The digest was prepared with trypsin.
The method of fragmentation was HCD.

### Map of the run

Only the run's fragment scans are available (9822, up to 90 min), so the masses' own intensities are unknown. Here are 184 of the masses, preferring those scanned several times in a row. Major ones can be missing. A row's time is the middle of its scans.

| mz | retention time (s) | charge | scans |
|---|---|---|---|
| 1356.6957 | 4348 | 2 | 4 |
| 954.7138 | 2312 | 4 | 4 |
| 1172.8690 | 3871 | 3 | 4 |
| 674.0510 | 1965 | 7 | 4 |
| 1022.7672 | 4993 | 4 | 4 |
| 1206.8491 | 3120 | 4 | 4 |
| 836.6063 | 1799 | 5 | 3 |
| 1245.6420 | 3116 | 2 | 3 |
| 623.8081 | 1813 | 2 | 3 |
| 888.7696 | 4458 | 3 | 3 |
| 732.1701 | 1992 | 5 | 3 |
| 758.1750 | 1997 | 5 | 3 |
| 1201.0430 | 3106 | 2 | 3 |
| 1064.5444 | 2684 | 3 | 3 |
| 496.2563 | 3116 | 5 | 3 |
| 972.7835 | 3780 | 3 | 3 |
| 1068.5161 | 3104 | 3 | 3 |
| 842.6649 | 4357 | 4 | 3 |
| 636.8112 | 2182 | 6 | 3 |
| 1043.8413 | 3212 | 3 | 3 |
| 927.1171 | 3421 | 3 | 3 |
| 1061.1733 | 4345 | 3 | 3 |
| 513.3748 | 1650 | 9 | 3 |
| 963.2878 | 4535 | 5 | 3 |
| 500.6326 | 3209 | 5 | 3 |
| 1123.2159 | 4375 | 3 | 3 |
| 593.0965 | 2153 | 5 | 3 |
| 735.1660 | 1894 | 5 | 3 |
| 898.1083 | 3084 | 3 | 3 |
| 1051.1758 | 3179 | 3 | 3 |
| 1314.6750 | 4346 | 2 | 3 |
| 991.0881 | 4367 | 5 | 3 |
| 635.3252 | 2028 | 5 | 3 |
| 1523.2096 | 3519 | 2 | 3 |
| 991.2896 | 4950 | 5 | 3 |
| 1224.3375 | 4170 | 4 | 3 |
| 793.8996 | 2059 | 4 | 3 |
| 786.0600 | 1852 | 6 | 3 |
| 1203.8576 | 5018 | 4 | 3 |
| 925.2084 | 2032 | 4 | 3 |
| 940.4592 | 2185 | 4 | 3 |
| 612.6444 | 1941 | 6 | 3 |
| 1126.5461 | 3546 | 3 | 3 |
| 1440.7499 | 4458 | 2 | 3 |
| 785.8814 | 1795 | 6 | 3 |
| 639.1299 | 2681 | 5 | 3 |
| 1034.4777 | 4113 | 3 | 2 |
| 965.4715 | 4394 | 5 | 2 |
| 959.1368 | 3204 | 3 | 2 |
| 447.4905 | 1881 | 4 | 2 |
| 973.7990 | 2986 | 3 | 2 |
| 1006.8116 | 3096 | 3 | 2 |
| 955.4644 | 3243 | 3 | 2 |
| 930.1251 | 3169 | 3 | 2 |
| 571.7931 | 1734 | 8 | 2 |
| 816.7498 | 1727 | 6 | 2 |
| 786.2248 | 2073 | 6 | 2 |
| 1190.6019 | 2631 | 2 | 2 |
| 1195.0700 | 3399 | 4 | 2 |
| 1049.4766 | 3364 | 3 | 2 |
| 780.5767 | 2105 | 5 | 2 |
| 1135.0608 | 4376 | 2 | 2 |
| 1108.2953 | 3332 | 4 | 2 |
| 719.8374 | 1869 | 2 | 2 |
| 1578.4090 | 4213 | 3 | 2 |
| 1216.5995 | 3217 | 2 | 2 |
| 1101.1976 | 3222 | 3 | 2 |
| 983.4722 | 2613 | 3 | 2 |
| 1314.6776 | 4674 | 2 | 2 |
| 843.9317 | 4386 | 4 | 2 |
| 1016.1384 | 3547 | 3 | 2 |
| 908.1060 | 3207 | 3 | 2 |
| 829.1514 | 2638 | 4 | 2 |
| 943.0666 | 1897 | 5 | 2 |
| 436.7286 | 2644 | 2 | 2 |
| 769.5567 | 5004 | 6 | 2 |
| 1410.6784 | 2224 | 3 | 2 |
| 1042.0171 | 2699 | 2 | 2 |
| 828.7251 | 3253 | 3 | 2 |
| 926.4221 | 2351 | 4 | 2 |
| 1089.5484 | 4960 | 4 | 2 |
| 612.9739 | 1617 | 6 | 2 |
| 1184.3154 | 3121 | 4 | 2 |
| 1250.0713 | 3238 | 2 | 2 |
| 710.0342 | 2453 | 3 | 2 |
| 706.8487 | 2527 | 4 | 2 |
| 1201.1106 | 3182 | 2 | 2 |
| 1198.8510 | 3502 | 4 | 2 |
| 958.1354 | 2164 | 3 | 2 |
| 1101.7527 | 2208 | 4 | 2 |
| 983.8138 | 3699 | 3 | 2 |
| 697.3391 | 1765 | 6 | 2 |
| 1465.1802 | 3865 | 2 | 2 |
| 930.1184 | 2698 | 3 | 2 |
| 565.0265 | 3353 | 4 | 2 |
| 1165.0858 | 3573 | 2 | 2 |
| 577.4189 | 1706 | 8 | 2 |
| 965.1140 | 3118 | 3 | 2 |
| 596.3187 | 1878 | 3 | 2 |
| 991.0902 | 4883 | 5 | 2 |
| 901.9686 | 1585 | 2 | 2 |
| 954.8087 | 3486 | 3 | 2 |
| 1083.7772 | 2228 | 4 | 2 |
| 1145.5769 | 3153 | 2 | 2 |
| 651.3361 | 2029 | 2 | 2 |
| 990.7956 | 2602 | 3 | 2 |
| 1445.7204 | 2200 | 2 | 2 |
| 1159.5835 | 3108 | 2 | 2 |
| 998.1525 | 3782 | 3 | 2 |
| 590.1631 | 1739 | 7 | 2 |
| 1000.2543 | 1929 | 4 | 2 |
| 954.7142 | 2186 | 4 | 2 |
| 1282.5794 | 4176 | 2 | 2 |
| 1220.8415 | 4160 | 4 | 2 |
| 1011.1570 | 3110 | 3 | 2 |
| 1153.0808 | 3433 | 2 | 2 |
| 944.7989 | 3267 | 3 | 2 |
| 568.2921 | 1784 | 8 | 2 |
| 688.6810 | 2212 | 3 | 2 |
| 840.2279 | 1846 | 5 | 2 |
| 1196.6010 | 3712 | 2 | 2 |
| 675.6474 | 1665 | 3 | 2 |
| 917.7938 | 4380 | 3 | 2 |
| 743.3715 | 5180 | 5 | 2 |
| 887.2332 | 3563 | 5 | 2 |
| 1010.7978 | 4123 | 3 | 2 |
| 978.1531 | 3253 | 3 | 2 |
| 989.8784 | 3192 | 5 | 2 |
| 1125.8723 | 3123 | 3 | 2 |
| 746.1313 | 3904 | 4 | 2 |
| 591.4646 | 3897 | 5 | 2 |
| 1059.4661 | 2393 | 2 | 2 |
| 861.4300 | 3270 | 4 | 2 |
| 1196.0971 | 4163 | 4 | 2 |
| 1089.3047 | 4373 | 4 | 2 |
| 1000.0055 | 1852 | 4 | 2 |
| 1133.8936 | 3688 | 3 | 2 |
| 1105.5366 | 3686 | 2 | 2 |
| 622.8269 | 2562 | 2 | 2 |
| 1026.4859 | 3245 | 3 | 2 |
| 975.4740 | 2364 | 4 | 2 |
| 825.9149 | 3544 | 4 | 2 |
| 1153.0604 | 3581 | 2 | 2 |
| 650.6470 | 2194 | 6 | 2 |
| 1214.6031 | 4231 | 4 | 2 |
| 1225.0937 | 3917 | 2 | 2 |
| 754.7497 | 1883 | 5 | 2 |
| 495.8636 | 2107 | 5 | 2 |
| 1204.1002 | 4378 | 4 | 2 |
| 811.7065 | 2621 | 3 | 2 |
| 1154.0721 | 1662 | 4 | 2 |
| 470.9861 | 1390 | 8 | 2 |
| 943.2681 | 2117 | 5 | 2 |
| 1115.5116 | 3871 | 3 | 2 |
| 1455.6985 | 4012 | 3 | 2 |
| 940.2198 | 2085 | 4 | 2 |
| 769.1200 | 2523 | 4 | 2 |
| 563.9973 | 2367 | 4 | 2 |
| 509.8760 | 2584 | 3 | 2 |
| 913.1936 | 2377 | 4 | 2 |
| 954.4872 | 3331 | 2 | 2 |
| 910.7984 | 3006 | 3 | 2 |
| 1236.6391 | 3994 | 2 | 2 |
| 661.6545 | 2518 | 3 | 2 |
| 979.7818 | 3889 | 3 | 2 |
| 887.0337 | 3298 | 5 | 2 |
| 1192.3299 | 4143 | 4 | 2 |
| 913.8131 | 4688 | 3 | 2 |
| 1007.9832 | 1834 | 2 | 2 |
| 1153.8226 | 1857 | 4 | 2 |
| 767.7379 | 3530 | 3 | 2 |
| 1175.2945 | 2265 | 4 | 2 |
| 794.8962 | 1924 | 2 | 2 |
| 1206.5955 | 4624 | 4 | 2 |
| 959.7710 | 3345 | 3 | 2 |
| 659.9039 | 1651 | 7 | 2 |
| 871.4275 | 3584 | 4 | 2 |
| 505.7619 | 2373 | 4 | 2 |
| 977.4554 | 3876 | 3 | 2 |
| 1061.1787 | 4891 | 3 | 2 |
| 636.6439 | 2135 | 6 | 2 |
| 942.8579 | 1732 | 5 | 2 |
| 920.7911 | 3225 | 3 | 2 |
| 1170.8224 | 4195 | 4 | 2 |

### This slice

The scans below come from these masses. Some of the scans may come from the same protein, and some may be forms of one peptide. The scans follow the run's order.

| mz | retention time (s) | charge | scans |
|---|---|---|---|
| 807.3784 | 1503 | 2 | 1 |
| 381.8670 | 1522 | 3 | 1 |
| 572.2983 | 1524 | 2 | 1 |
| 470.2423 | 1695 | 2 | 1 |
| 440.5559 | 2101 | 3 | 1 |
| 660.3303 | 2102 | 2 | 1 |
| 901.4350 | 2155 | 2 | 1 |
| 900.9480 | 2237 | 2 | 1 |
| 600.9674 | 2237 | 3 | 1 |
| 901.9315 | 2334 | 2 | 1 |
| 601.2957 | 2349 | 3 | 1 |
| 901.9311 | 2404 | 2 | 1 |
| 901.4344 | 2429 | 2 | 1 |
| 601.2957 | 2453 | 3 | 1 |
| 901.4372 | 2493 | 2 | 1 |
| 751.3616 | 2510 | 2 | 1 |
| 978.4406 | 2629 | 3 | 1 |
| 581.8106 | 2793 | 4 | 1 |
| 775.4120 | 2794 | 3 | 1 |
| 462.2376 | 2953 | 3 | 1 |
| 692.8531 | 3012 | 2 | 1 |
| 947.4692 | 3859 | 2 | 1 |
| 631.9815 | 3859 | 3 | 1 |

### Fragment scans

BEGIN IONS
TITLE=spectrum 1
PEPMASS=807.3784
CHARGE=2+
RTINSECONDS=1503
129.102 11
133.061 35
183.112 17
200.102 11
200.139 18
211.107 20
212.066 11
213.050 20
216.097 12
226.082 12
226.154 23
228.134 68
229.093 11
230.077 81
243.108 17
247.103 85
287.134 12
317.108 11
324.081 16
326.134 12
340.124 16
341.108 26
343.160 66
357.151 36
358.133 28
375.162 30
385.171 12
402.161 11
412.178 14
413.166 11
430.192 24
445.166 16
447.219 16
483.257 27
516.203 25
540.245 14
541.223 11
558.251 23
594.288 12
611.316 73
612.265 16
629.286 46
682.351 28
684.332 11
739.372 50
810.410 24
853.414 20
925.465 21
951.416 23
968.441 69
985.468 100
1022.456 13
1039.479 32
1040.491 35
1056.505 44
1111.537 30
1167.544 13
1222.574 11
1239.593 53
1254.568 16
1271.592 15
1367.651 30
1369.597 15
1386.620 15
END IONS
Identified fragments:
- y1, 133.061
- int(QA), 200.102
- a2, 200.139
- b2-NH3, 211.107
- int(SQ), 216.097
- int(PK), 226.154
- b2, 228.134
- y2-H2O, 229.093
- y2-NH3, 230.077
- int(QN), 243.108
- y2, 247.103
- int(SQA), 287.134
- int(NDS), 317.108
- b3-NH3, 326.134
- b3, 343.160
- y3-H2O, 357.151
- y3-NH3, 358.133
- y3, 375.162
- int(DSQA), 402.161
- b4-H2O, 412.178
- b4-NH3, 413.166
- b4, 430.192
- int(NDSQ), 445.166
- int(PKADA), 483.257
- b5-H2O, 540.245
- b5-NH3, 541.223
- b5, 558.251
- int(PKADAQ), 611.316
- b6-NH3, 612.265
- b6, 629.286
- b13 2+, 684.332
- b9, 925.465
- y9-NH3, 968.441
- y9, 985.468
- y10-NH3, 1039.479
- b10, 1040.491
- y10, 1056.505
- b11, 1111.537
- y11-NH3, 1167.544
- b12-NH3, 1222.574
- b12, 1239.593
- y12-NH3, 1254.568
- y12, 1271.592
- b13, 1367.651
- y13-NH3, 1369.597
- y13, 1386.620
Putative IDs:
1. LNDSQAPKADAQQNN (99%)

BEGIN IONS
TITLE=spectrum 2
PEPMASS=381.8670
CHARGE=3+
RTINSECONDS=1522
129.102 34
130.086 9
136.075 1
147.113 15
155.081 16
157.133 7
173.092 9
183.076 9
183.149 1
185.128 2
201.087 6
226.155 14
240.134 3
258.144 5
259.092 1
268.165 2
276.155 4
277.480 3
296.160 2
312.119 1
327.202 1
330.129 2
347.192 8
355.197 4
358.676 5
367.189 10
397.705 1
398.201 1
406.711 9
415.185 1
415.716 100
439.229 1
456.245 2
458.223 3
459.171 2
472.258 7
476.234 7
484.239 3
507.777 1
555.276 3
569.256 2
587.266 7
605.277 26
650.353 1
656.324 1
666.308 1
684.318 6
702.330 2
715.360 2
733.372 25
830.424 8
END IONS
Identified fragments:
- y1-H2O, 129.102
- y1-NH3, 130.086
- y1, 147.113
- int(AL-CO), 157.133
- a2, 173.092
- b2-H2O, 183.076
- int(AL), 185.128
- b2, 201.087
- int(PK), 226.155
- y2-H2O, 258.144
- int(EE), 259.092
- y2, 276.155
- y7 3+, 277.480
- b3-H2O, 296.160
- int(EEA-H2O), 312.119
- int(EEA), 330.129
- y3, 347.192
- int(PKE), 355.197
- y6-NH3 2+, 358.676
- y6 2+, 367.189
- y7-H2O 2+, 406.711
- y7 2+, 415.716
- y4-H2O, 458.223
- int(EEAE), 459.171
- y8 2+, 472.258
- y4, 476.234
- int(PKEE), 484.239
- y9 2+, 507.777
- int(PKEEA), 555.276
- y5-H2O, 587.266
- y5, 605.277
- b6-H2O, 650.353
- int(PKEEAE), 684.318
- y6-H2O, 715.360
- y6, 733.372
- y7, 830.424
Putative IDs:
1. EALPKEEAEK (99%)

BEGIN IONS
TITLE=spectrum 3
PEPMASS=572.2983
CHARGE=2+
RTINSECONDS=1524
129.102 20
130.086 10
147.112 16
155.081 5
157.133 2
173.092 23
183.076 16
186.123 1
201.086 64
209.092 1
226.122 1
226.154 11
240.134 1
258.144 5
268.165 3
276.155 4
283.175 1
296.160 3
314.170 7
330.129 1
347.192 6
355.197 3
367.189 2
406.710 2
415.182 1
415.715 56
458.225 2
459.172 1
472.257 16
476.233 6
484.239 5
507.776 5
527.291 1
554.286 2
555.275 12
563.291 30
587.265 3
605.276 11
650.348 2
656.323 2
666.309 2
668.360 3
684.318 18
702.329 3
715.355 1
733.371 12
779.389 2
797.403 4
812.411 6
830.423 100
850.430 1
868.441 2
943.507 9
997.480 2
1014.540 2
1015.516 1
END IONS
The same neutral mass as scan 2, in a different charge state and at about the same time. Shared peaks include that scan's y4, y5, y6, y6 2+, y7, y7 2+, y8 2+ and y9 2+.
Identified fragments:
- y1-H2O, 129.102
- y1-NH3, 130.086
- y1, 147.112
- a2, 173.092
- b2-H2O, 183.076
- b2, 201.086
- int(PK), 226.154
- y2-H2O, 258.144
- y2, 276.155
- b3-H2O, 296.160
- b3, 314.170
- int(EEA), 330.129
- y3, 347.192
- int(PKE), 355.197
- y6 2+, 367.189
- y7-H2O 2+, 406.710
- y7 2+, 415.715
- y4-H2O, 458.225
- int(EEAE), 459.172
- y8 2+, 472.257
- y4, 476.233
- int(PKEE), 484.239
- y9 2+, 507.776
- int(PKEEA), 555.275
- precursor-H2O 2+, 563.291
- y5-H2O, 587.265
- y5, 605.276
- b6-H2O, 650.348
- b6, 668.360
- int(PKEEAE), 684.318
- y6-H2O, 715.355
- y6, 733.371
- b7-H2O, 779.389
- b7, 797.403
- y7-H2O, 812.411
- y7, 830.423
- b8-H2O, 850.430
- b8, 868.441
- y8, 943.507
- b9, 997.480
- y9, 1014.540
Putative IDs:
1. EALPKEEAEK (99%)

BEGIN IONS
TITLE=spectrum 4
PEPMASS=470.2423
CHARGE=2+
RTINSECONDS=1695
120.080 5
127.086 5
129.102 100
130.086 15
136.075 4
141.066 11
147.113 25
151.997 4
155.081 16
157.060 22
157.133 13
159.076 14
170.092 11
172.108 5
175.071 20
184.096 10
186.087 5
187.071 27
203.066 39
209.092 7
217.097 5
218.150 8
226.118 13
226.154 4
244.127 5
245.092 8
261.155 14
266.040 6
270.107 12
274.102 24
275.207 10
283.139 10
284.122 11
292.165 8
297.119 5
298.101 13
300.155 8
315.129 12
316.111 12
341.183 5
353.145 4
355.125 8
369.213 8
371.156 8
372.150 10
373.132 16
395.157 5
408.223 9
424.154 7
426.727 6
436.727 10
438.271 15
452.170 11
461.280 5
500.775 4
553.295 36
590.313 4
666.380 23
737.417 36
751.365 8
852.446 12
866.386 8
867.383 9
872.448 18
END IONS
Identified fragments:
- y1-H2O, 129.102
- y1-NH3, 130.086
- Y immonium, 136.075
- y1, 147.113
- a2, 175.071
- b2, 203.066
- b3, 274.102
- y2, 275.207
- int(DAI), 300.155
- y6 2+, 369.213
- y7 2+, 426.727
- y3, 438.271
- y4, 553.295
- y5, 666.380
- y6, 737.417
- y7, 852.446
Putative IDs:
1. SDAIDYKK (99%)

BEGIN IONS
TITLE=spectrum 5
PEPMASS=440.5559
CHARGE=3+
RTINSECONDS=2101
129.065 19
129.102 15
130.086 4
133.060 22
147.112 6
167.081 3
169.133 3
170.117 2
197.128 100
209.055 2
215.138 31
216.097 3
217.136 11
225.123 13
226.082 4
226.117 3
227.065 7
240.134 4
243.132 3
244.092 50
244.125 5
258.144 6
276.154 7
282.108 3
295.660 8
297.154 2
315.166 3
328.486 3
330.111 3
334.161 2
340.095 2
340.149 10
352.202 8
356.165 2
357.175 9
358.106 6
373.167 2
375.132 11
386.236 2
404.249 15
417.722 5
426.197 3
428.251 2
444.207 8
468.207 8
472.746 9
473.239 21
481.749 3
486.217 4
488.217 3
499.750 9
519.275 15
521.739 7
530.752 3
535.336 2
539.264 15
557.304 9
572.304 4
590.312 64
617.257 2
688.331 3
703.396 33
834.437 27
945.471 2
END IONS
Identified fragments:
- y1-H2O, 129.102
- y1-NH3, 130.086
- y1, 147.112
- a2, 215.138
- int(DQ-CO), 216.097
- b2-H2O, 225.123
- b2, 243.132
- int(DQ), 244.092
- y2-H2O, 258.144
- y2, 276.154
- y5 2+, 295.660
- int(ADK), 315.166
- b3-H2O, 340.149
- y6 2+, 352.202
- int(IDQ), 357.175
- int(DQM), 375.132
- y3-H2O, 386.236
- y3, 404.249
- y7 2+, 417.722
- int(IADK), 428.251
- int(ADKE), 444.207
- b4-H2O, 468.207
- y8-H2O 2+, 472.746
- y8-NH3 2+, 473.239
- y8 2+, 481.749
- b4, 486.217
- int(IDQM), 488.217
- y4, 519.275
- y9-NH3 2+, 530.752
- y9 2+, 539.264
- y5-H2O, 572.304
- y5, 590.312
- b5, 617.257
- y6, 703.396
- y7, 834.437
- y8-NH3, 945.471
Putative IDs:
1. EIDQMIADKEK (99%)

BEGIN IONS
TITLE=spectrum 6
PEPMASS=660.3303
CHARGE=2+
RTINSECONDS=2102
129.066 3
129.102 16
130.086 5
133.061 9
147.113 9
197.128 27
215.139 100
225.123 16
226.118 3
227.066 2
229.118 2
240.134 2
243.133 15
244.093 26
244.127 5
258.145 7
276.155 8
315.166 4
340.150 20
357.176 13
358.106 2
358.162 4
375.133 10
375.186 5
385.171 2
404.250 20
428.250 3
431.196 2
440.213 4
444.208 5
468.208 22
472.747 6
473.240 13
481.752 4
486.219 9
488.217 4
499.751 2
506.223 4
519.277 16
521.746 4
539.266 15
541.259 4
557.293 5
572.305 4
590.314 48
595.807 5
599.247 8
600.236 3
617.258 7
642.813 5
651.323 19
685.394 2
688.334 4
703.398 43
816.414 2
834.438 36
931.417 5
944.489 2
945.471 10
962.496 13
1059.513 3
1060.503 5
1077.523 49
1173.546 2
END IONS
The same neutral mass as scan 5, at another charge and at about the same time. The peaks in common include scan 5's y2, y3, y4, y5, y6, y7, y8 2+ and y9 2+.
Identified fragments:
- y1-H2O, 129.102
- y1-NH3, 130.086
- y1, 147.113
- a2, 215.139
- b2-H2O, 225.123
- int(ID), 229.118
- b2, 243.133
- int(DQ), 244.093
- int(DK), 244.127
- y2-H2O, 258.145
- y2, 276.155
- int(ADK), 315.166
- b3-H2O, 340.150
- int(IDQ), 357.176
- b3, 358.162
- int(DQM), 375.133
- y3, 404.250
- int(IADK), 428.250
- int(MIAD), 431.196
- int(ADKE), 444.208
- b4-H2O, 468.208
- y8-H2O 2+, 472.747
- y8-NH3 2+, 473.240
- y8 2+, 481.752
- b4, 486.219
- int(IDQM), 488.217
- y4, 519.277
- y9 2+, 539.266
- y5-H2O, 572.305
- y5, 590.314
- y10 2+, 595.807
- b5-H2O, 599.247
- b5-NH3, 600.236
- b5, 617.258
- precursor-H2O 2+, 651.323
- y6-H2O, 685.394
- y6, 703.398
- y7, 834.438
- y8-H2O, 944.489
- y8-NH3, 945.471
- y8, 962.496
- y9-H2O, 1059.513
- y9-NH3, 1060.503
- y9, 1077.523
- b10, 1173.546
Putative IDs:
1. EIDQMIADKEK (99%)

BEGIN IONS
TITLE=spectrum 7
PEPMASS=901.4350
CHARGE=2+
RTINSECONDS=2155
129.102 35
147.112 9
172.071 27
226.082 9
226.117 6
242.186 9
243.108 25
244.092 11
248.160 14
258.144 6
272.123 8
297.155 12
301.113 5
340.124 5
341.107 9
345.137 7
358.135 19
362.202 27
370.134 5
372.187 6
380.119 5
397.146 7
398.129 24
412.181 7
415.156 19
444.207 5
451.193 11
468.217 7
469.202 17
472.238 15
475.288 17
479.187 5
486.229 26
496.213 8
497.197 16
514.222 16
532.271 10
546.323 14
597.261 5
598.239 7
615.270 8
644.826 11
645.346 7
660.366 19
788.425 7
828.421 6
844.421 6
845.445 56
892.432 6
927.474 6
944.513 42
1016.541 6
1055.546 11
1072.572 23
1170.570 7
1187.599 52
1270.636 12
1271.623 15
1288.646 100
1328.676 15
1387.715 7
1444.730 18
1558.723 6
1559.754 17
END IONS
Identified fragments:
- y1-H2O, 129.102
- y1, 147.112
- b2, 172.071
- b3-NH3, 226.082
- b3, 243.108
- int(N(+0.98)Q), 244.092
- y2, 248.160
- int(GVT), 258.144
- int(DGV), 272.123
- int(GADG), 301.113
- b4-H2O, 340.124
- b4-NH3, 341.107
- int(TN(+0.98)Q), 345.137
- b4, 358.135
- y3, 362.202
- b5-H2O, 397.146
- b5-NH3, 398.129
- b5, 415.156
- int(VTN(+0.98)Q), 444.207
- y4, 475.288
- a6, 486.229
- b6-H2O, 496.213
- b6-NH3, 497.197
- b6, 514.222
- y5, 546.323
- b7-H2O, 597.261
- b7-NH3, 598.239
- b7, 615.270
- y12 2+, 644.826
- y6, 660.366
- y7, 788.425
- y8-NH3, 828.421
- y17 2+, 844.421
- y8, 845.445
- precursor-H2O 2+, 892.432
- y9, 944.513
- y10-NH3, 1055.546
- y10, 1072.572
- y11-NH3, 1170.570
- y11, 1187.599
- y12-H2O, 1270.636
- y12-NH3, 1271.623
- y12, 1288.646
- y13, 1387.715
- y14, 1444.730
- y15, 1559.754
Putative IDs:
1. NGADGVTN(+0.98)QVGQNALNTK (95%)
2. NGADGVTNQ(+0.98)VGQNALNTK (5%)

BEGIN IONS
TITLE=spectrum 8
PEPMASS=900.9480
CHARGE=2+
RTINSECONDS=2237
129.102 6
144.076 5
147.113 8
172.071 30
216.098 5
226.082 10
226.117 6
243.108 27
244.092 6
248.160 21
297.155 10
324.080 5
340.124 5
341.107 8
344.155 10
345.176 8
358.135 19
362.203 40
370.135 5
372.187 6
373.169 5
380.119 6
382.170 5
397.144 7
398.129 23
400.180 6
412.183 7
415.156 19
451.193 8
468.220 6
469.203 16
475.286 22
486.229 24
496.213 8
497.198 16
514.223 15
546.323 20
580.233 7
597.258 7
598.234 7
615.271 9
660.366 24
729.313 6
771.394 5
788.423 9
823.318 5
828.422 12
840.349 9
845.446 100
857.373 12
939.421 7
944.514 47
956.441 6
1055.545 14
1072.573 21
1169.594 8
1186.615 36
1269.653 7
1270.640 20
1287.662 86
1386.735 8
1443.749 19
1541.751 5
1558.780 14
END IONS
Compared with scan 7, this peptide measures about 0.97 Da lighter. Recurring here: that scan's y3, y4, y5, y6, y7, y8, y9 and y10. Shifted by that mass: that scan's y11 to 1186.615, y12 to 1287.662, y13 to 1386.735, y14 to 1443.749, y15 to 1558.780.
Identified fragments:
- y1-H2O, 129.102
- a2, 144.076
- y1, 147.113
- b2, 172.071
- int(TN), 216.098
- b3-NH3, 226.082
- b3, 243.108
- int(GAD), 244.092
- y2, 248.160
- b4-H2O, 340.124
- b4-NH3, 341.107
- int(TNQ), 344.155
- y3-NH3, 345.176
- b4, 358.135
- y3, 362.203
- int(GVTN), 372.187
- int(DGVT), 373.169
- b5-H2O, 397.144
- b5-NH3, 398.129
- b5, 415.156
- y4, 475.286
- a6, 486.229
- b6-H2O, 496.213
- b6-NH3, 497.198
- b6, 514.223
- y5, 546.323
- b7-H2O, 597.258
- b7, 615.271
- y6, 660.366
- b8, 729.313
- y7-NH3, 771.394
- y7, 788.423
- y8-NH3, 828.422
- b9-NH3, 840.349
- y8, 845.446
- b9, 857.373
- b10-NH3, 939.421
- y9, 944.514
- b10, 956.441
- y10-NH3, 1055.545
- y10, 1072.573
- y11-NH3, 1169.594
- y11, 1186.615
- y12-H2O, 1269.653
- y12-NH3, 1270.640
- y12, 1287.662
- y13, 1386.735
- y14, 1443.749
- y15-NH3, 1541.751
- y15, 1558.780
Putative IDs:
1. NGADGVTNQVGQNALNTK (99%)

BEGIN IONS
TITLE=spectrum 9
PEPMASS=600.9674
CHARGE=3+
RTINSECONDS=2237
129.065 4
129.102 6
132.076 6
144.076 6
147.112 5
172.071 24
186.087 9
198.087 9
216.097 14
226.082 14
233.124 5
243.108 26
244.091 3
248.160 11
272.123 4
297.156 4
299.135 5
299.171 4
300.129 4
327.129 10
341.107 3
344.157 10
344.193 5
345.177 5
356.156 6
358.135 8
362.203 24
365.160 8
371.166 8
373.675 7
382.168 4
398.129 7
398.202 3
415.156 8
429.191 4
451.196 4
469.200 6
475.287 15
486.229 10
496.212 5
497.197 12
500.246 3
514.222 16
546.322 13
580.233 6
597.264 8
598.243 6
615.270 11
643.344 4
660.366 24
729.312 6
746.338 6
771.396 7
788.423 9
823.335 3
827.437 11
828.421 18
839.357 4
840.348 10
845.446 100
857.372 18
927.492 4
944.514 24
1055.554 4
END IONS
Same neutral mass as scan 8, in a different charge state and at about the same time. Recurring here: that scan's y2, y3, y4, y5, y6, y7, y8 and y9.
Identified fragments:
- int(GA), 129.065
- y1-H2O, 129.102
- a2, 144.076
- y1, 147.112
- b2, 172.071
- int(GQ), 186.087
- int(TN-H2O), 198.087
- int(TN), 216.097
- b3-NH3, 226.082
- b3, 243.108
- int(GAD), 244.091
- y2, 248.160
- int(DGV), 272.123
- int(NAL), 299.171
- int(GQN), 300.129
- b4-NH3, 341.107
- int(TNQ), 344.157
- y3-H2O, 344.193
- y3-NH3, 345.177
- b4, 358.135
- y3, 362.203
- int(GQNA), 371.166
- b5-NH3, 398.129
- b5, 415.156
- y4, 475.287
- a6, 486.229
- b6-H2O, 496.212
- b6-NH3, 497.197
- b6, 514.222
- y5, 546.322
- b7-H2O, 597.264
- b7-NH3, 598.243
- b7, 615.270
- y6-NH3, 643.344
- y6, 660.366
- b8, 729.312
- y7-NH3, 771.396
- y7, 788.423
- y8-H2O, 827.437
- y8-NH3, 828.421
- b9-H2O, 839.357
- b9-NH3, 840.348
- y8, 845.446
- b9, 857.372
- y9-NH3, 927.492
- y9, 944.514
- y10-NH3, 1055.554
Putative IDs:
1. NGADGVTNQVGQNALNTK (99%)

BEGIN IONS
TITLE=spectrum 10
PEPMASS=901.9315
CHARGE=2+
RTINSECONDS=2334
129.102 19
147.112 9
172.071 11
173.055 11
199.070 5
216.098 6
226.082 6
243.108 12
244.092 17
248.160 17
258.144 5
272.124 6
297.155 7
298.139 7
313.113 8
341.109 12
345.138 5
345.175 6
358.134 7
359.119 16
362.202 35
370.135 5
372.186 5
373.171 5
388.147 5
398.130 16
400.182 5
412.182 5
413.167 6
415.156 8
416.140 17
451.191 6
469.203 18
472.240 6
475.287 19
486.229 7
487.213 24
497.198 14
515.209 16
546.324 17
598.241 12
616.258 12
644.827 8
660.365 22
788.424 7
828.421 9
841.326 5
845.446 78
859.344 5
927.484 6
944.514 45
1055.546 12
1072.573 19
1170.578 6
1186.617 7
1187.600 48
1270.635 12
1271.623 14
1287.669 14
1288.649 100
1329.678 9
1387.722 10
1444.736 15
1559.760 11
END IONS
Compared with scan 7, the neutral mass is about 0.99 Da heavier. The peaks in common include that scan's y9, y10, y11, y12, y12 2+, y13, y14 and y15. Moved by the same mass: that scan's b4 to 359.119, b5 to 416.140, b6 to 515.209, b7 to 616.258.
Identified fragments:
- y1-H2O, 129.102
- y1, 147.112
- b2, 173.055
- a3, 216.098
- b3-H2O, 226.082
- int(QN), 243.108
- b3, 244.092
- y2, 248.160
- int(GVT), 258.144
- int(DGV), 272.124
- b4-H2O, 341.109
- int(TN(+0.98)Q), 345.138
- y3-NH3, 345.175
- b4, 359.119
- y3, 362.202
- int(DGVT), 373.171
- a5, 388.147
- b5-H2O, 398.130
- int(N(+0.98)QVG), 400.182
- b5, 416.140
- y4, 475.287
- a6, 487.213
- b6-H2O, 497.198
- b6, 515.209
- y5, 546.324
- b7-H2O, 598.241
- b7, 616.258
- y12 2+, 644.827
- y6, 660.365
- y7, 788.424
- y8-NH3, 828.421
- b9-H2O, 841.326
- y8, 845.446
- b9, 859.344
- y9-NH3, 927.484
- y9, 944.514
- y10-NH3, 1055.546
- y10, 1072.573
- y11-NH3, 1170.578
- y11, 1187.600
- y12-H2O, 1270.635
- y12-NH3, 1271.623
- y12, 1288.649
- y13, 1387.722
- y14, 1444.736
- y15, 1559.760
Putative IDs:
1. N(+0.98)GADGVTN(+0.98)QVGQNALNTK (95%)

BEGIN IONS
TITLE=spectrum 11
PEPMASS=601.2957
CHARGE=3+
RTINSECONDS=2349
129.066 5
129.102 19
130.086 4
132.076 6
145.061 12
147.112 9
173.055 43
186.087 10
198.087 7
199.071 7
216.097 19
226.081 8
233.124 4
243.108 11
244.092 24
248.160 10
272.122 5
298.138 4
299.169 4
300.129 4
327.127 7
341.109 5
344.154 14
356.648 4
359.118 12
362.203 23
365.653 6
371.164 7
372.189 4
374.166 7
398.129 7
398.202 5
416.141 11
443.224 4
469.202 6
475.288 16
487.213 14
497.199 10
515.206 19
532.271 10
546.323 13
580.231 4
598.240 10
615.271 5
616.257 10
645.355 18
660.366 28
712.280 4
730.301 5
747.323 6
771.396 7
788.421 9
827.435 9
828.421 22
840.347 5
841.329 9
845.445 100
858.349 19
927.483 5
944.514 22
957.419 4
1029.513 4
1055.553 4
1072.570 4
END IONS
Same neutral mass as scan 7, in a different charge state, but 3 min later. A modification may sit on another residue here, which would move the fragments between the two sites. The peaks in common include scan 7's y3, y4, y5, y6, y7, y8, y9 and y10.
Identified fragments:
- int(GA), 129.066
- y1-H2O, 129.102
- y1-NH3, 130.086
- a2, 145.061
- y1, 147.112
- b2, 173.055
- int(GQ), 186.087
- a3, 216.097
- b3-H2O, 226.081
- int(NQ), 243.108
- b3, 244.092
- y2, 248.160
- int(DGV), 272.122
- int(NAL), 299.169
- int(GQN), 300.129
- b4-H2O, 341.109
- int(TNQ), 344.154
- b4, 359.118
- y3, 362.203
- int(GQNA), 371.164
- int(GVTN), 372.189
- b5-H2O, 398.129
- b5, 416.141
- int(VTNQ), 443.224
- y4, 475.288
- a6, 487.213
- b6-H2O, 497.199
- b6, 515.206
- y5, 546.323
- b7-H2O, 598.240
- b7, 616.257
- y6, 660.366
- b8-H2O, 712.280
- b8, 730.301
- y7-NH3, 771.396
- y7, 788.421
- y8-H2O, 827.435
- y8-NH3, 828.421
- b9-H2O, 840.347
- b9-NH3, 841.329
- y8, 845.445
- b9, 858.349
- y9-NH3, 927.483
- y9, 944.514
- b10, 957.419
- y10-NH3, 1055.553
- y10, 1072.570
Putative IDs:
1. N(+0.98)GADGVTNQVGQNALNTK (98%)

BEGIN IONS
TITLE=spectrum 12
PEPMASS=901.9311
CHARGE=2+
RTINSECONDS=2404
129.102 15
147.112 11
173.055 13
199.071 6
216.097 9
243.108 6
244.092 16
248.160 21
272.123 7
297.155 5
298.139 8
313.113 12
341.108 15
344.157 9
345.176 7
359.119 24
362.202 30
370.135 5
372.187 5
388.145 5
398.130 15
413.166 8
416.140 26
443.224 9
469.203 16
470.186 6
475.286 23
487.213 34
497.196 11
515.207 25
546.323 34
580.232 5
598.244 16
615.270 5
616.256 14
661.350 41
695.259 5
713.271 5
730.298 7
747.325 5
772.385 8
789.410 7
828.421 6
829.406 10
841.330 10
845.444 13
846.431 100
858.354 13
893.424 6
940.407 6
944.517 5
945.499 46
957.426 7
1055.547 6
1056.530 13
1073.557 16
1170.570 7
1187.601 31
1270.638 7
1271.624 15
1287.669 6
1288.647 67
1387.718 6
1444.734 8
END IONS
Same precursor as scan 10. A modification may sit on another residue here, which would move the fragments between the two sites. The peaks in common include scan 10's y2, y3, y4, y5, y11, y12, y13 and y14.
Identified fragments:
- y1-H2O, 129.102
- y1, 147.112
- b2, 173.055
- a3, 216.097
- int(NQ), 243.108
- b3, 244.092
- y2, 248.160
- int(DGV), 272.123
- b4-H2O, 341.108
- int(TNQ), 344.157
- y3-NH3, 345.176
- b4, 359.119
- y3, 362.202
- int(GVTN), 372.187
- a5, 388.145
- b5-H2O, 398.130
- b5, 416.140
- int(VTNQ), 443.224
- y4, 475.286
- a6, 487.213
- b6-H2O, 497.196
- b6, 515.207
- y5, 546.323
- b7-H2O, 598.244
- b7, 616.256
- y6, 661.350
- b8-NH3, 713.271
- b8, 730.298
- y7-NH3, 772.385
- y7, 789.410
- y8-H2O, 828.421
- y8-NH3, 829.406
- b9-NH3, 841.330
- y8, 846.431
- b9, 858.354
- b10-NH3, 940.407
- y9, 945.499
- b10, 957.426
- y10-H2O, 1055.547
- y10-NH3, 1056.530
- y10, 1073.557
- y11-NH3, 1170.570
- y11, 1187.601
- y12-H2O, 1270.638
- y12-NH3, 1271.624
- y12, 1288.647
- y13, 1387.718
- y14, 1444.734
Putative IDs:
1. N(+0.98)GADGVTNQVGQN(+0.98)ALNTK (98%)

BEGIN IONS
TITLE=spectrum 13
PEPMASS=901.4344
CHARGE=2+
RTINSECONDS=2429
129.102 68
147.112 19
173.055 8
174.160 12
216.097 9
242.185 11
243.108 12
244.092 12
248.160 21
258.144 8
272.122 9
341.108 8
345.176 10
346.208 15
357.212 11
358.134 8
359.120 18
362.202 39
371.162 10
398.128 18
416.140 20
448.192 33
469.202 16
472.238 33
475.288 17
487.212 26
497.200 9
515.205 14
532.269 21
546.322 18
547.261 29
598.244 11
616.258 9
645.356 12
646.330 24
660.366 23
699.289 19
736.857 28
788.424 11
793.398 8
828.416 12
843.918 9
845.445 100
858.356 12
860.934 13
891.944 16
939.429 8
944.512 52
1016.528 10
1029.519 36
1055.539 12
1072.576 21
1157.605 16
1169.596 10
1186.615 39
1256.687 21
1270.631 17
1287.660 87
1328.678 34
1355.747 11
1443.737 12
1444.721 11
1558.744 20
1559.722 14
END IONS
Same precursor as scan 7, but 5 min later. A modification may sit on another residue here, which would move the fragments between the two sites. The peaks in common include that scan's y3, y4, y5, y6, y7, y8, y9 and y10.
Identified fragments:
- y1-H2O, 129.102
- y1, 147.112
- b2, 173.055
- a3, 216.097
- int(NQ), 243.108
- b3, 244.092
- y2, 248.160
- int(GVT), 258.144
- int(DGV), 272.122
- b4-H2O, 341.108
- y3-NH3, 345.176
- b4, 359.120
- y3, 362.202
- b5-H2O, 398.128
- b5, 416.140
- y4, 475.288
- a6, 487.212
- b6-H2O, 497.200
- b6, 515.205
- y5, 546.322
- b7-H2O, 598.244
- b7, 616.258
- y6, 660.366
- y7, 788.424
- y8-NH3, 828.416
- y17 2+, 843.918
- y8, 845.445
- b9, 858.356
- y9, 944.512
- y10-NH3, 1055.539
- y10, 1072.576
- y11-NH3, 1169.596
- y11, 1186.615
- y12-NH3, 1270.631
- y12, 1287.660
Putative IDs:
1. N(+0.98)GADGVTNQVGQNALNTK (99%)

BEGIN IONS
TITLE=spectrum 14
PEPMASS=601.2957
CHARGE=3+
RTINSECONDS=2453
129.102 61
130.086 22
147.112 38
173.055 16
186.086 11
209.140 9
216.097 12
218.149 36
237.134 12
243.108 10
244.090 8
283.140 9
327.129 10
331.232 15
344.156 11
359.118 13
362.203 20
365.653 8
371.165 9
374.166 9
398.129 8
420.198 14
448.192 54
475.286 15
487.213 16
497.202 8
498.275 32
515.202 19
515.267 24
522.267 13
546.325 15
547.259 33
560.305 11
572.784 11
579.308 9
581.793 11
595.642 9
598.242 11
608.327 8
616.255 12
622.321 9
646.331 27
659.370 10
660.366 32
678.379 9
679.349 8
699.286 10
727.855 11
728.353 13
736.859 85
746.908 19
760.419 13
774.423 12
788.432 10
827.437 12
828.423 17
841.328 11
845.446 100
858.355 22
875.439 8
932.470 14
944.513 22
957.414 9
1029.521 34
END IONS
The same precursor as scan 11, but 2 min later. Shared peaks include that scan's b9, y1, y3, y4, y5, y6, y8 and y9.
Identified fragments:
- y1-H2O, 129.102
- y1-NH3, 130.086
- y1, 147.112
- b2, 173.055
- a3, 216.097
- b3, 244.090
- int(TNQ), 344.156
- b4, 359.118
- y3, 362.203
- int(GQNA), 371.165
- b5-H2O, 398.129
- y4, 475.286
- b6-H2O, 497.202
- y5, 546.325
- b7-H2O, 598.242
- b7, 616.255
- y6, 660.366
- y8-H2O, 827.437
- y8-NH3, 828.423
- b9-NH3, 841.328
- y8, 845.446
- b9, 858.355
- y9, 944.513
Putative IDs:
1. N(+0.98)GADGVTNQVGQNALNTK (98%)

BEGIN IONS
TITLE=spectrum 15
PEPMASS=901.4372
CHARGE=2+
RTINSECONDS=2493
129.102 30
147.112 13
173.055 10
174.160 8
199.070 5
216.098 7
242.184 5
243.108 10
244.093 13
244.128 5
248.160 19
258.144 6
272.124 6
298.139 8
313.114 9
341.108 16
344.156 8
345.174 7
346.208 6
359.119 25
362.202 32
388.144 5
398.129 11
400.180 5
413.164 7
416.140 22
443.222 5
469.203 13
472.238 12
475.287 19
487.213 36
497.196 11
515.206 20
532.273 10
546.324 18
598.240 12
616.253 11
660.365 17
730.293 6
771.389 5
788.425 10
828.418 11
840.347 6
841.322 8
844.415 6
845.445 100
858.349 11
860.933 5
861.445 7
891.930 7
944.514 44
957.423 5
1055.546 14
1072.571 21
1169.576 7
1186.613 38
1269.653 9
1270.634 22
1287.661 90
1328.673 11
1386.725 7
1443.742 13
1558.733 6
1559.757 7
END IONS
Same precursor as scan 7, but 6 min later. A modification may sit on another residue here, which would move the fragments between the two sites. Recurring here: scan 7's y3, y4, y5, y6, y7, y8, y9 and y10.
Identified fragments:
- y1-H2O, 129.102
- y1, 147.112
- b2, 173.055
- a3, 216.098
- int(NQ), 243.108
- b3, 244.093
- y2, 248.160
- int(GVT), 258.144
- int(DGV), 272.124
- b4-H2O, 341.108
- int(TNQ), 344.156
- y3-NH3, 345.174
- b4, 359.119
- y3, 362.202
- a5, 388.144
- b5-H2O, 398.129
- b5, 416.140
- int(VTNQ), 443.222
- y4, 475.287
- a6, 487.213
- b6-H2O, 497.196
- b6, 515.206
- y5, 546.324
- b7-H2O, 598.240
- b7, 616.253
- y6, 660.365
- b8, 730.293
- y7-NH3, 771.389
- y7, 788.425
- y8-NH3, 828.418
- b9-H2O, 840.347
- b9-NH3, 841.322
- y8, 845.445
- b9, 858.349
- y9, 944.514
- b10, 957.423
- y10-NH3, 1055.546
- y10, 1072.571
- y11-NH3, 1169.576
- y11, 1186.613
- y12-H2O, 1269.653
- y12-NH3, 1270.634
- y12, 1287.661
- y13, 1386.725
- y14, 1443.742
Putative IDs:
1. N(+0.98)GADGVTNQVGQNALNTK (99%)

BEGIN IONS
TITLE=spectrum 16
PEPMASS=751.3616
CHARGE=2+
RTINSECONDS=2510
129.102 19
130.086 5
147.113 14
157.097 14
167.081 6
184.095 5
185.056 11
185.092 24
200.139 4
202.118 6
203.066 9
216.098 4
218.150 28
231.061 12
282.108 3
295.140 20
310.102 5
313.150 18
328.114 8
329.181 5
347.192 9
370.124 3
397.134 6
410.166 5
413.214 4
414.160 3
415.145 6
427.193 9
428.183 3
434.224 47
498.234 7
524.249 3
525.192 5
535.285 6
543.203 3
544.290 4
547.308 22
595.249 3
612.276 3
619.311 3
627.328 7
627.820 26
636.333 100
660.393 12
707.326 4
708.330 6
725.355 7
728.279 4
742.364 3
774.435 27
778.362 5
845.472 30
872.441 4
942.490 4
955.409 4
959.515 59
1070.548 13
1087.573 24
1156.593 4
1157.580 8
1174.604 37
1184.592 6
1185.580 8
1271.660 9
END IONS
Identified fragments:
- y1-H2O, 129.102
- y1-NH3, 130.086
- y1, 147.113
- int(PS-CO), 157.097
- int(PS-H2O), 167.081
- int(PS), 185.092
- y2-H2O, 200.139
- a2, 203.066
- int(SQ), 216.098
- y2, 218.150
- b2, 231.061
- int(PSQ-H2O), 295.140
- b3-H2O, 310.102
- int(PSQ), 313.150
- b3, 328.114
- y3-H2O, 329.181
- y3, 347.192
- b4-H2O, 397.134
- b4, 415.145
- y4, 434.224
- b5-H2O, 525.192
- y10-H2O 2+, 535.285
- b5, 543.203
- y10 2+, 544.290
- y5, 547.308
- y12-H2O 2+, 627.328
- y12-NH3 2+, 627.820
- y12 2+, 636.333
- y6, 660.393
- b9, 955.409
- y9, 959.515
- y10-NH3, 1070.548
- y10, 1087.573
- y11-H2O, 1156.593
- y11-NH3, 1157.580
- y11, 1174.604
- y12, 1271.660
Putative IDs:
1. DDPSQSPN(+0.98)LLSEAK (70%)

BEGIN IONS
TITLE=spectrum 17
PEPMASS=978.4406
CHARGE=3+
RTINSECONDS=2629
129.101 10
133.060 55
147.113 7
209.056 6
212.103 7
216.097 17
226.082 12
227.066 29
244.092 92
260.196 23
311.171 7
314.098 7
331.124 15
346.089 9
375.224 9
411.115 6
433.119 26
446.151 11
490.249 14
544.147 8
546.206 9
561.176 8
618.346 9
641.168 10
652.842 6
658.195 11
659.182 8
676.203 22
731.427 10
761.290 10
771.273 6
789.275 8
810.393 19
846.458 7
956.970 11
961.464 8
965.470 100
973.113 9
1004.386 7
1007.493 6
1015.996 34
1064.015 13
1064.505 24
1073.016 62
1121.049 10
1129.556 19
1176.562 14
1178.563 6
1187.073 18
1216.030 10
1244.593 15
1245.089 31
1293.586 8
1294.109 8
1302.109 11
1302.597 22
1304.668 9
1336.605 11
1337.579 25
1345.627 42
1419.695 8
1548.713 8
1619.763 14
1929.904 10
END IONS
Identified fragments:
- y1-H2O, 129.101
- y1, 147.113
- int(PN), 212.103
- a2, 216.097
- b2-H2O, 226.082
- b2-NH3, 227.066
- b2, 244.092
- y2, 260.196
- int(PNV), 311.171
- b3-NH3, 314.098
- b3, 331.124
- int(DDD), 346.089
- y3, 375.224
- int(SDDD), 433.119
- b4, 446.151
- y4, 490.249
- b5-NH3, 544.147
- b5, 561.176
- y5, 618.346
- y11 2+, 652.842
- b6-H2O, 658.195
- b6-NH3, 659.182
- b6, 676.203
- y6, 731.427
- a7, 761.290
- b7-H2O, 771.273
- b7, 789.275
- y14 2+, 810.393
- y7, 846.458
- y17-NH3 2+, 956.970
- y17 2+, 965.470
- b9, 1004.386
- y18-NH3 2+, 1007.493
- y18 2+, 1015.996
- y19-H2O 2+, 1064.015
- y19-NH3 2+, 1064.505
- y19 2+, 1073.016
- y20-NH3 2+, 1121.049
- y20 2+, 1129.556
- y10, 1176.562
- y21-NH3 2+, 1178.563
- y21 2+, 1187.073
- y22 2+, 1244.593
- y22 2+ iso1, 1245.089
- y23-NH3 2+, 1293.586
- y23 2+, 1302.109
- y11, 1304.668
- y24-H2O 2+, 1336.605
- b24 2+, 1337.579
- y24 2+, 1345.627
- y12, 1419.695
- y13, 1548.713
- y14, 1619.763
- y17, 1929.904
Putative IDs:
1. DQSDDDINTPNVAEDKSQDDLKDDLK (99%)

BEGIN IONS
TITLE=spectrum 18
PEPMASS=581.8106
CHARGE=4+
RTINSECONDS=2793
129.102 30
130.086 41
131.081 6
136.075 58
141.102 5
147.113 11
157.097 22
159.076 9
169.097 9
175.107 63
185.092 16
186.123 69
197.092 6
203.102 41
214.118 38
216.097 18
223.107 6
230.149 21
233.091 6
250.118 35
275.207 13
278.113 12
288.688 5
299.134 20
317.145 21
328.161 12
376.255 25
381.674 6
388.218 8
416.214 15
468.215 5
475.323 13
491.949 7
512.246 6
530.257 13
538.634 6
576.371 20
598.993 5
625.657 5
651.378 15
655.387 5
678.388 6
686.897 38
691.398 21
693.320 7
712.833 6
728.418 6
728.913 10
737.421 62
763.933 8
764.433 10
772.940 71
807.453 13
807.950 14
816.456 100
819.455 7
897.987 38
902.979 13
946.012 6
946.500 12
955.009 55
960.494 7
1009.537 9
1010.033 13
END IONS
Identified fragments:
- y1-H2O, 129.102
- y1-NH3, 130.086
- int(SA-CO), 131.081
- Y immonium, 136.075
- y1, 147.113
- int(SA), 159.076
- a2, 175.107
- b2-H2O, 185.092
- int(NV-CO), 186.123
- b2, 203.102
- int(NV), 214.118
- int(TN), 216.097
- int(TK), 230.149
- int(NY-CO), 250.118
- y2, 275.207
- int(NY), 278.113
- y5 2+, 288.688
- b3-H2O, 299.134
- b3, 317.145
- int(NVN), 328.161
- y3, 376.255
- a4, 388.218
- b4, 416.214
- y4, 475.323
- y14 3+, 491.949
- b5-H2O, 512.246
- b5, 530.257
- y5, 576.371
- y17 3+, 598.993
- y12 2+, 651.378
- y13-NH3 2+, 678.388
- y13 2+, 686.897
- y6, 691.398
- b6, 693.320
- y14-H2O 2+, 728.418
- y14-NH3 2+, 728.913
- y14 2+, 737.421
- y15-H2O 2+, 763.933
- y15-NH3 2+, 764.433
- y15 2+, 772.940
- y16-H2O 2+, 807.453
- y16-NH3 2+, 807.950
- y16 2+, 816.456
- y7, 819.455
- y17 2+, 897.987
- y18-H2O 2+, 946.012
- y18-NH3 2+, 946.500
- y18 2+, 955.009
Putative IDs:
1. TTNVNYSATALRAAAQDTVTKK (99%)

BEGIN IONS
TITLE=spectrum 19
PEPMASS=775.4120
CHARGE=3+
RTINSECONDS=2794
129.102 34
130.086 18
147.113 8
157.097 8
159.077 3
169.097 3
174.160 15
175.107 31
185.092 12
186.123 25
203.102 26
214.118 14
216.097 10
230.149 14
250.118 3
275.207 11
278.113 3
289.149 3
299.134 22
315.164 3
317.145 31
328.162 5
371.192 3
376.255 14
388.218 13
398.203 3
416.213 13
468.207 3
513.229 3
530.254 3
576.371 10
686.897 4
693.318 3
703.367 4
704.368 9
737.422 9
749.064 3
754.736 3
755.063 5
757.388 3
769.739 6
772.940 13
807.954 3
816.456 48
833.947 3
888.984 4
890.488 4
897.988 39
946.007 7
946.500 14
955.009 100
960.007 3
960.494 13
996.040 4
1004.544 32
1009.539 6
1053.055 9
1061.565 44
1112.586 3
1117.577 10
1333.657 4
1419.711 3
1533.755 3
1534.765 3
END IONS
Same neutral mass as scan 18, at another charge and at about the same time. The peaks in common include scan 18's y3, y5, y13 2+, y14 2+, y15 2+, y16 2+, y17 2+ and y18 2+.
Identified fragments:
- y1-H2O, 129.102
- y1-NH3, 130.086
- y1, 147.113
- int(SA), 159.077
- a2, 175.107
- b2-H2O, 185.092
- int(NV-CO), 186.123
- b2, 203.102
- int(NV), 214.118
- int(TN), 216.097
- int(TK), 230.149
- int(NY-CO), 250.118
- y2, 275.207
- int(NY), 278.113
- a3, 289.149
- b3-H2O, 299.134
- int(TNV), 315.164
- b3, 317.145
- int(NVN), 328.162
- y3, 376.255
- a4, 388.218
- b4-H2O, 398.203
- b4, 416.213
- b5-NH3, 513.229
- b5, 530.254
- y5, 576.371
- y13 2+, 686.897
- b6, 693.318
- y14 2+, 737.422
- precursor-NH3 3+, 769.739
- y15 2+, 772.940
- y16 2+, 816.456
- y17-H2O 2+, 888.984
- y8, 890.488
- y17 2+, 897.988
- y18-H2O 2+, 946.007
- y18-NH3 2+, 946.500
- y18 2+, 955.009
- y19 2+, 1004.544
- y20-NH3 2+, 1053.055
- y20 2+, 1061.565
Putative IDs:
1. TTNVNYSATALRAAAQDTVTKK (99%)

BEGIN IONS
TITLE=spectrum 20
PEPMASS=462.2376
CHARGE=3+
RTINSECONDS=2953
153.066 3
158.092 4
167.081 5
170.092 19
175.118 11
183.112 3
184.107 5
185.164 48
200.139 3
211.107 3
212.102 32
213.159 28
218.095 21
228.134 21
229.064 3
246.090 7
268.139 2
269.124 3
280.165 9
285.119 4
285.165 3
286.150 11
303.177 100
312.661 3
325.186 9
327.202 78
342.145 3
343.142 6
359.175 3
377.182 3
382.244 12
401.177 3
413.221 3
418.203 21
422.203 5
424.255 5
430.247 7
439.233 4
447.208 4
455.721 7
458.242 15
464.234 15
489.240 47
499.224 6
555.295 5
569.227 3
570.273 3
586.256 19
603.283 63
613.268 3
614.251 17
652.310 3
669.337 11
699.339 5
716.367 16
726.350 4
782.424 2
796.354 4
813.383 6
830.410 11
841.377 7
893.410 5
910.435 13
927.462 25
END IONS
Identified fragments:
- y1-NH3, 158.092
- y1, 175.118
- int(PN-CO), 184.107
- a2, 185.164
- int(LN-CO), 200.139
- int(PN), 212.102
- b2, 213.159
- int(NM-CO), 218.095
- int(LN), 228.134
- int(NM), 246.090
- y2-H2O, 285.165
- y2-NH3, 286.150
- y2, 303.177
- int(PNL), 325.186
- b3, 327.202
- int(NMP), 343.142
- int(LNM), 359.175
- y3-NH3, 401.177
- y3, 418.203
- a4, 430.247
- y8-NH3 2+, 455.721
- b4, 458.242
- y8 2+, 464.234
- y4, 489.240
- b5, 555.295
- y5-NH3, 586.256
- y5, 603.283
- b6-NH3, 652.310
- b6, 669.337
- y6-NH3, 699.339
- y6, 716.367
- b7, 782.424
- y7-NH3, 813.383
- y7, 830.410
- y8-NH3, 910.435
- y8, 927.462
Putative IDs:
1. VLNMPNLNADQR (99%)

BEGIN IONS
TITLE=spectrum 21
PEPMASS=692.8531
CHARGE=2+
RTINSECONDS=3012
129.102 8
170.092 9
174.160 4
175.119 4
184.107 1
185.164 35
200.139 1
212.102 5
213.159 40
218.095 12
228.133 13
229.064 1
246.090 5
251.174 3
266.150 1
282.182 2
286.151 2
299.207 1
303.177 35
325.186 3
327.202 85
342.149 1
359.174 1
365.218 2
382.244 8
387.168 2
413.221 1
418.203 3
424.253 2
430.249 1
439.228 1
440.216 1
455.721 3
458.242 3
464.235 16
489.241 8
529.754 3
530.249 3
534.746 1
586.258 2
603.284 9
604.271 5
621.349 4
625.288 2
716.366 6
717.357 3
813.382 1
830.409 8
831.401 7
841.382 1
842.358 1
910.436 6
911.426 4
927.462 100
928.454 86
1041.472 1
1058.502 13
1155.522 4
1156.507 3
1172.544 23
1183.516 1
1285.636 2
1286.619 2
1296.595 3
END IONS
The same neutral mass as scan 20, in a different charge state. Recurring here: scan 20's y2, y3, y4, y5, y6, y7, y8 and y8 2+.
Identified fragments:
- y1, 175.119
- int(PN-CO), 184.107
- a2, 185.164
- int(LN-CO), 200.139
- int(PN), 212.102
- b2, 213.159
- int(NM-CO), 218.095
- int(LN), 228.133
- int(NM), 246.090
- y2-NH3, 286.151
- a3, 299.207
- y2, 303.177
- int(PNL), 325.186
- b3, 327.202
- int(LNM), 359.174
- y3, 418.203
- a4, 430.249
- int(PNLN), 439.228
- y8-NH3 2+, 455.721
- b4, 458.242
- y8 2+, 464.235
- y4, 489.241
- y9 2+, 529.754
- y5-NH3, 586.258
- y5, 603.284
- int(PNLNAD), 625.288
- y6, 716.366
- y7-NH3, 813.382
- y7, 830.409
- y8-NH3, 910.436
- y8, 927.462
- y9-NH3, 1041.472
- y9, 1058.502
- y10-NH3, 1155.522
- y10, 1172.544
- y11, 1285.636
Putative IDs:
1. VLNMPNLNADQR (99%)

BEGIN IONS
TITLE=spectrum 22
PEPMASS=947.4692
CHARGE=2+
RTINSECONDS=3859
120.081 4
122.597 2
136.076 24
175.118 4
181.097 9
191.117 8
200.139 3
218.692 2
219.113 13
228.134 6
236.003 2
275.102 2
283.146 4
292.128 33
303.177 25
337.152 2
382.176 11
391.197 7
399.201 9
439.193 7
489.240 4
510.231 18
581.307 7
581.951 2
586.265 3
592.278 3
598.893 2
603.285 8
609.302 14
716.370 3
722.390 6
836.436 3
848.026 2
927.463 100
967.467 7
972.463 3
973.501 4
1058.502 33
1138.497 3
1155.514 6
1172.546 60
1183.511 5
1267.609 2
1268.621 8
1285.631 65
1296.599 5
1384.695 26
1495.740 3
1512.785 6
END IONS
Compared with scan 21, the neutral mass is about 509.23 Da heavier. Recurring here: that scan's y2, y4, y5, y6, y8, y9, y10 and y11. Shifted by that mass: scan 21's b2 to 722.390 (b6 here), b3 to 836.436 (b7 here), b4 to 967.467 (b8 here).
Identified fragments:
- F immonium, 120.081
- Y immonium, 136.076
- y1, 175.118
- a2, 191.117
- int(QV-CO), 200.139
- b2, 219.113
- int(QV), 228.134
- int(YQ), 292.128
- y2, 303.177
- b3, 382.176
- int(YQV), 391.197
- y4, 489.240
- b4, 510.231
- a5, 581.307
- b5-NH3, 592.278
- y5, 603.285
- b5, 609.302
- y6, 716.370
- b6, 722.390
- b7, 836.436
- y8, 927.463
- b8, 967.467
- y9, 1058.502
- y10-NH3, 1155.514
- y10, 1172.546
- y11-H2O, 1267.609
- y11, 1285.631
- y12, 1384.695
- y13-NH3, 1495.740
Putative IDs:
1. AFYQVLNMPNLNADQR (99%)

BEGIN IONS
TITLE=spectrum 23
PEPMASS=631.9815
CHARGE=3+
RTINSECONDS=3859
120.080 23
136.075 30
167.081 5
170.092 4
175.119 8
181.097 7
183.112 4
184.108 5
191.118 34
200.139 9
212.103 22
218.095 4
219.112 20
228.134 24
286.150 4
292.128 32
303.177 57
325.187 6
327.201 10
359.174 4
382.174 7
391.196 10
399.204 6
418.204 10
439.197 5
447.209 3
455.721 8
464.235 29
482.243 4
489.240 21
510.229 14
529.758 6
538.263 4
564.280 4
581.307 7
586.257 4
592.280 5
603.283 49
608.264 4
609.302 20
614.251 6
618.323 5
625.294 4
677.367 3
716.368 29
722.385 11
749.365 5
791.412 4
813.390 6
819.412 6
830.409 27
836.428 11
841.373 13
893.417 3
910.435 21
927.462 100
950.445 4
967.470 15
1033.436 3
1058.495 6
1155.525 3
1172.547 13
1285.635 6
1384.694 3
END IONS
Same neutral mass as scan 22, in a different charge state and at about the same time. The peaks in common include that scan's y4, y5, y6, y8, y9, y10, y11 and y12.
Identified fragments:
- F immonium, 120.080
- Y immonium, 136.075
- y1, 175.119
- int(PN-CO), 184.108
- a2, 191.118
- int(QV-CO), 200.139
- int(PN), 212.103
- b2, 219.112
- int(QV), 228.134
- y2-NH3, 286.150
- int(YQ), 292.128
- y2, 303.177
- int(PNL), 325.187
- int(VLN), 327.201
- int(LNM), 359.174
- b3, 382.174
- int(YQV), 391.196
- y3, 418.204
- int(FYQ), 439.197
- y8-NH3 2+, 455.721
- y8 2+, 464.235
- y4, 489.240
- b4, 510.229
- y9 2+, 529.758
- int(FYQV), 538.263
- a5, 581.307
- y5-NH3, 586.257
- b5-NH3, 592.280
- y5, 603.283
- b5, 609.302
- int(PNLNAD), 625.294
- y6, 716.368
- b6, 722.385
- y7-NH3, 813.390
- y7, 830.409
- b7, 836.428
- y8-NH3, 910.435
- y8, 927.462
- b8-NH3, 950.445
- b8, 967.470
- y9, 1058.495
- y10-NH3, 1155.525
- y10, 1172.547
- y11, 1285.635
- y12, 1384.694
Putative IDs:
1. AFYQVLNMPNLNADQR (99%)

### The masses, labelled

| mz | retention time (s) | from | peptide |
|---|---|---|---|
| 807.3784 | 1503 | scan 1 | LNDSQAPKADAQQNN |
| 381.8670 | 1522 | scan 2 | EALPKEEAEK |
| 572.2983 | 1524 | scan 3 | EALPKEEAEK |
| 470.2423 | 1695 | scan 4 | SDAIDYKK |
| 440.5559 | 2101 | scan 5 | EIDQMIADKEK |
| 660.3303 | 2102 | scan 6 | EIDQMIADKEK |
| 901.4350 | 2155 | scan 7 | NGADGVTN(+0.98)QVGQNALNTK (site uncertain) |
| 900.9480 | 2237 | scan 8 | NGADGVTNQVGQNALNTK |
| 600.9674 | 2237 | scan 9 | NGADGVTNQVGQNALNTK |
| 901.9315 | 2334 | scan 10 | N(+0.98)GADGVTN(+0.98)QVGQNALNTK |
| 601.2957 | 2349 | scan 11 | N(+0.98)GADGVTNQVGQNALNTK |
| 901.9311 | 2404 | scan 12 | N(+0.98)GADGVTNQVGQN(+0.98)ALNTK |
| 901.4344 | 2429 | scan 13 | N(+0.98)GADGVTNQVGQNALNTK |
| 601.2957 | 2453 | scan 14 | N(+0.98)GADGVTNQVGQNALNTK |
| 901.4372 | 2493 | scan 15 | N(+0.98)GADGVTNQVGQNALNTK |
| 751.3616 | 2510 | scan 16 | DDPSQSPN(+0.98)LLSEAK (uncertain) |
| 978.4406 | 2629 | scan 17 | DQSDDDINTPNVAEDKSQDDLKDDLK |
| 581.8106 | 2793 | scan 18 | TTNVNYSATALRAAAQDTVTKK |
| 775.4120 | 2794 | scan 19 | TTNVNYSATALRAAAQDTVTKK |
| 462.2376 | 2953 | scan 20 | VLNMPNLNADQR |
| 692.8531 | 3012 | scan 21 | VLNMPNLNADQR |
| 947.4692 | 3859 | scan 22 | AFYQVLNMPNLNADQR |
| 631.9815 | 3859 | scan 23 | AFYQVLNMPNLNADQR |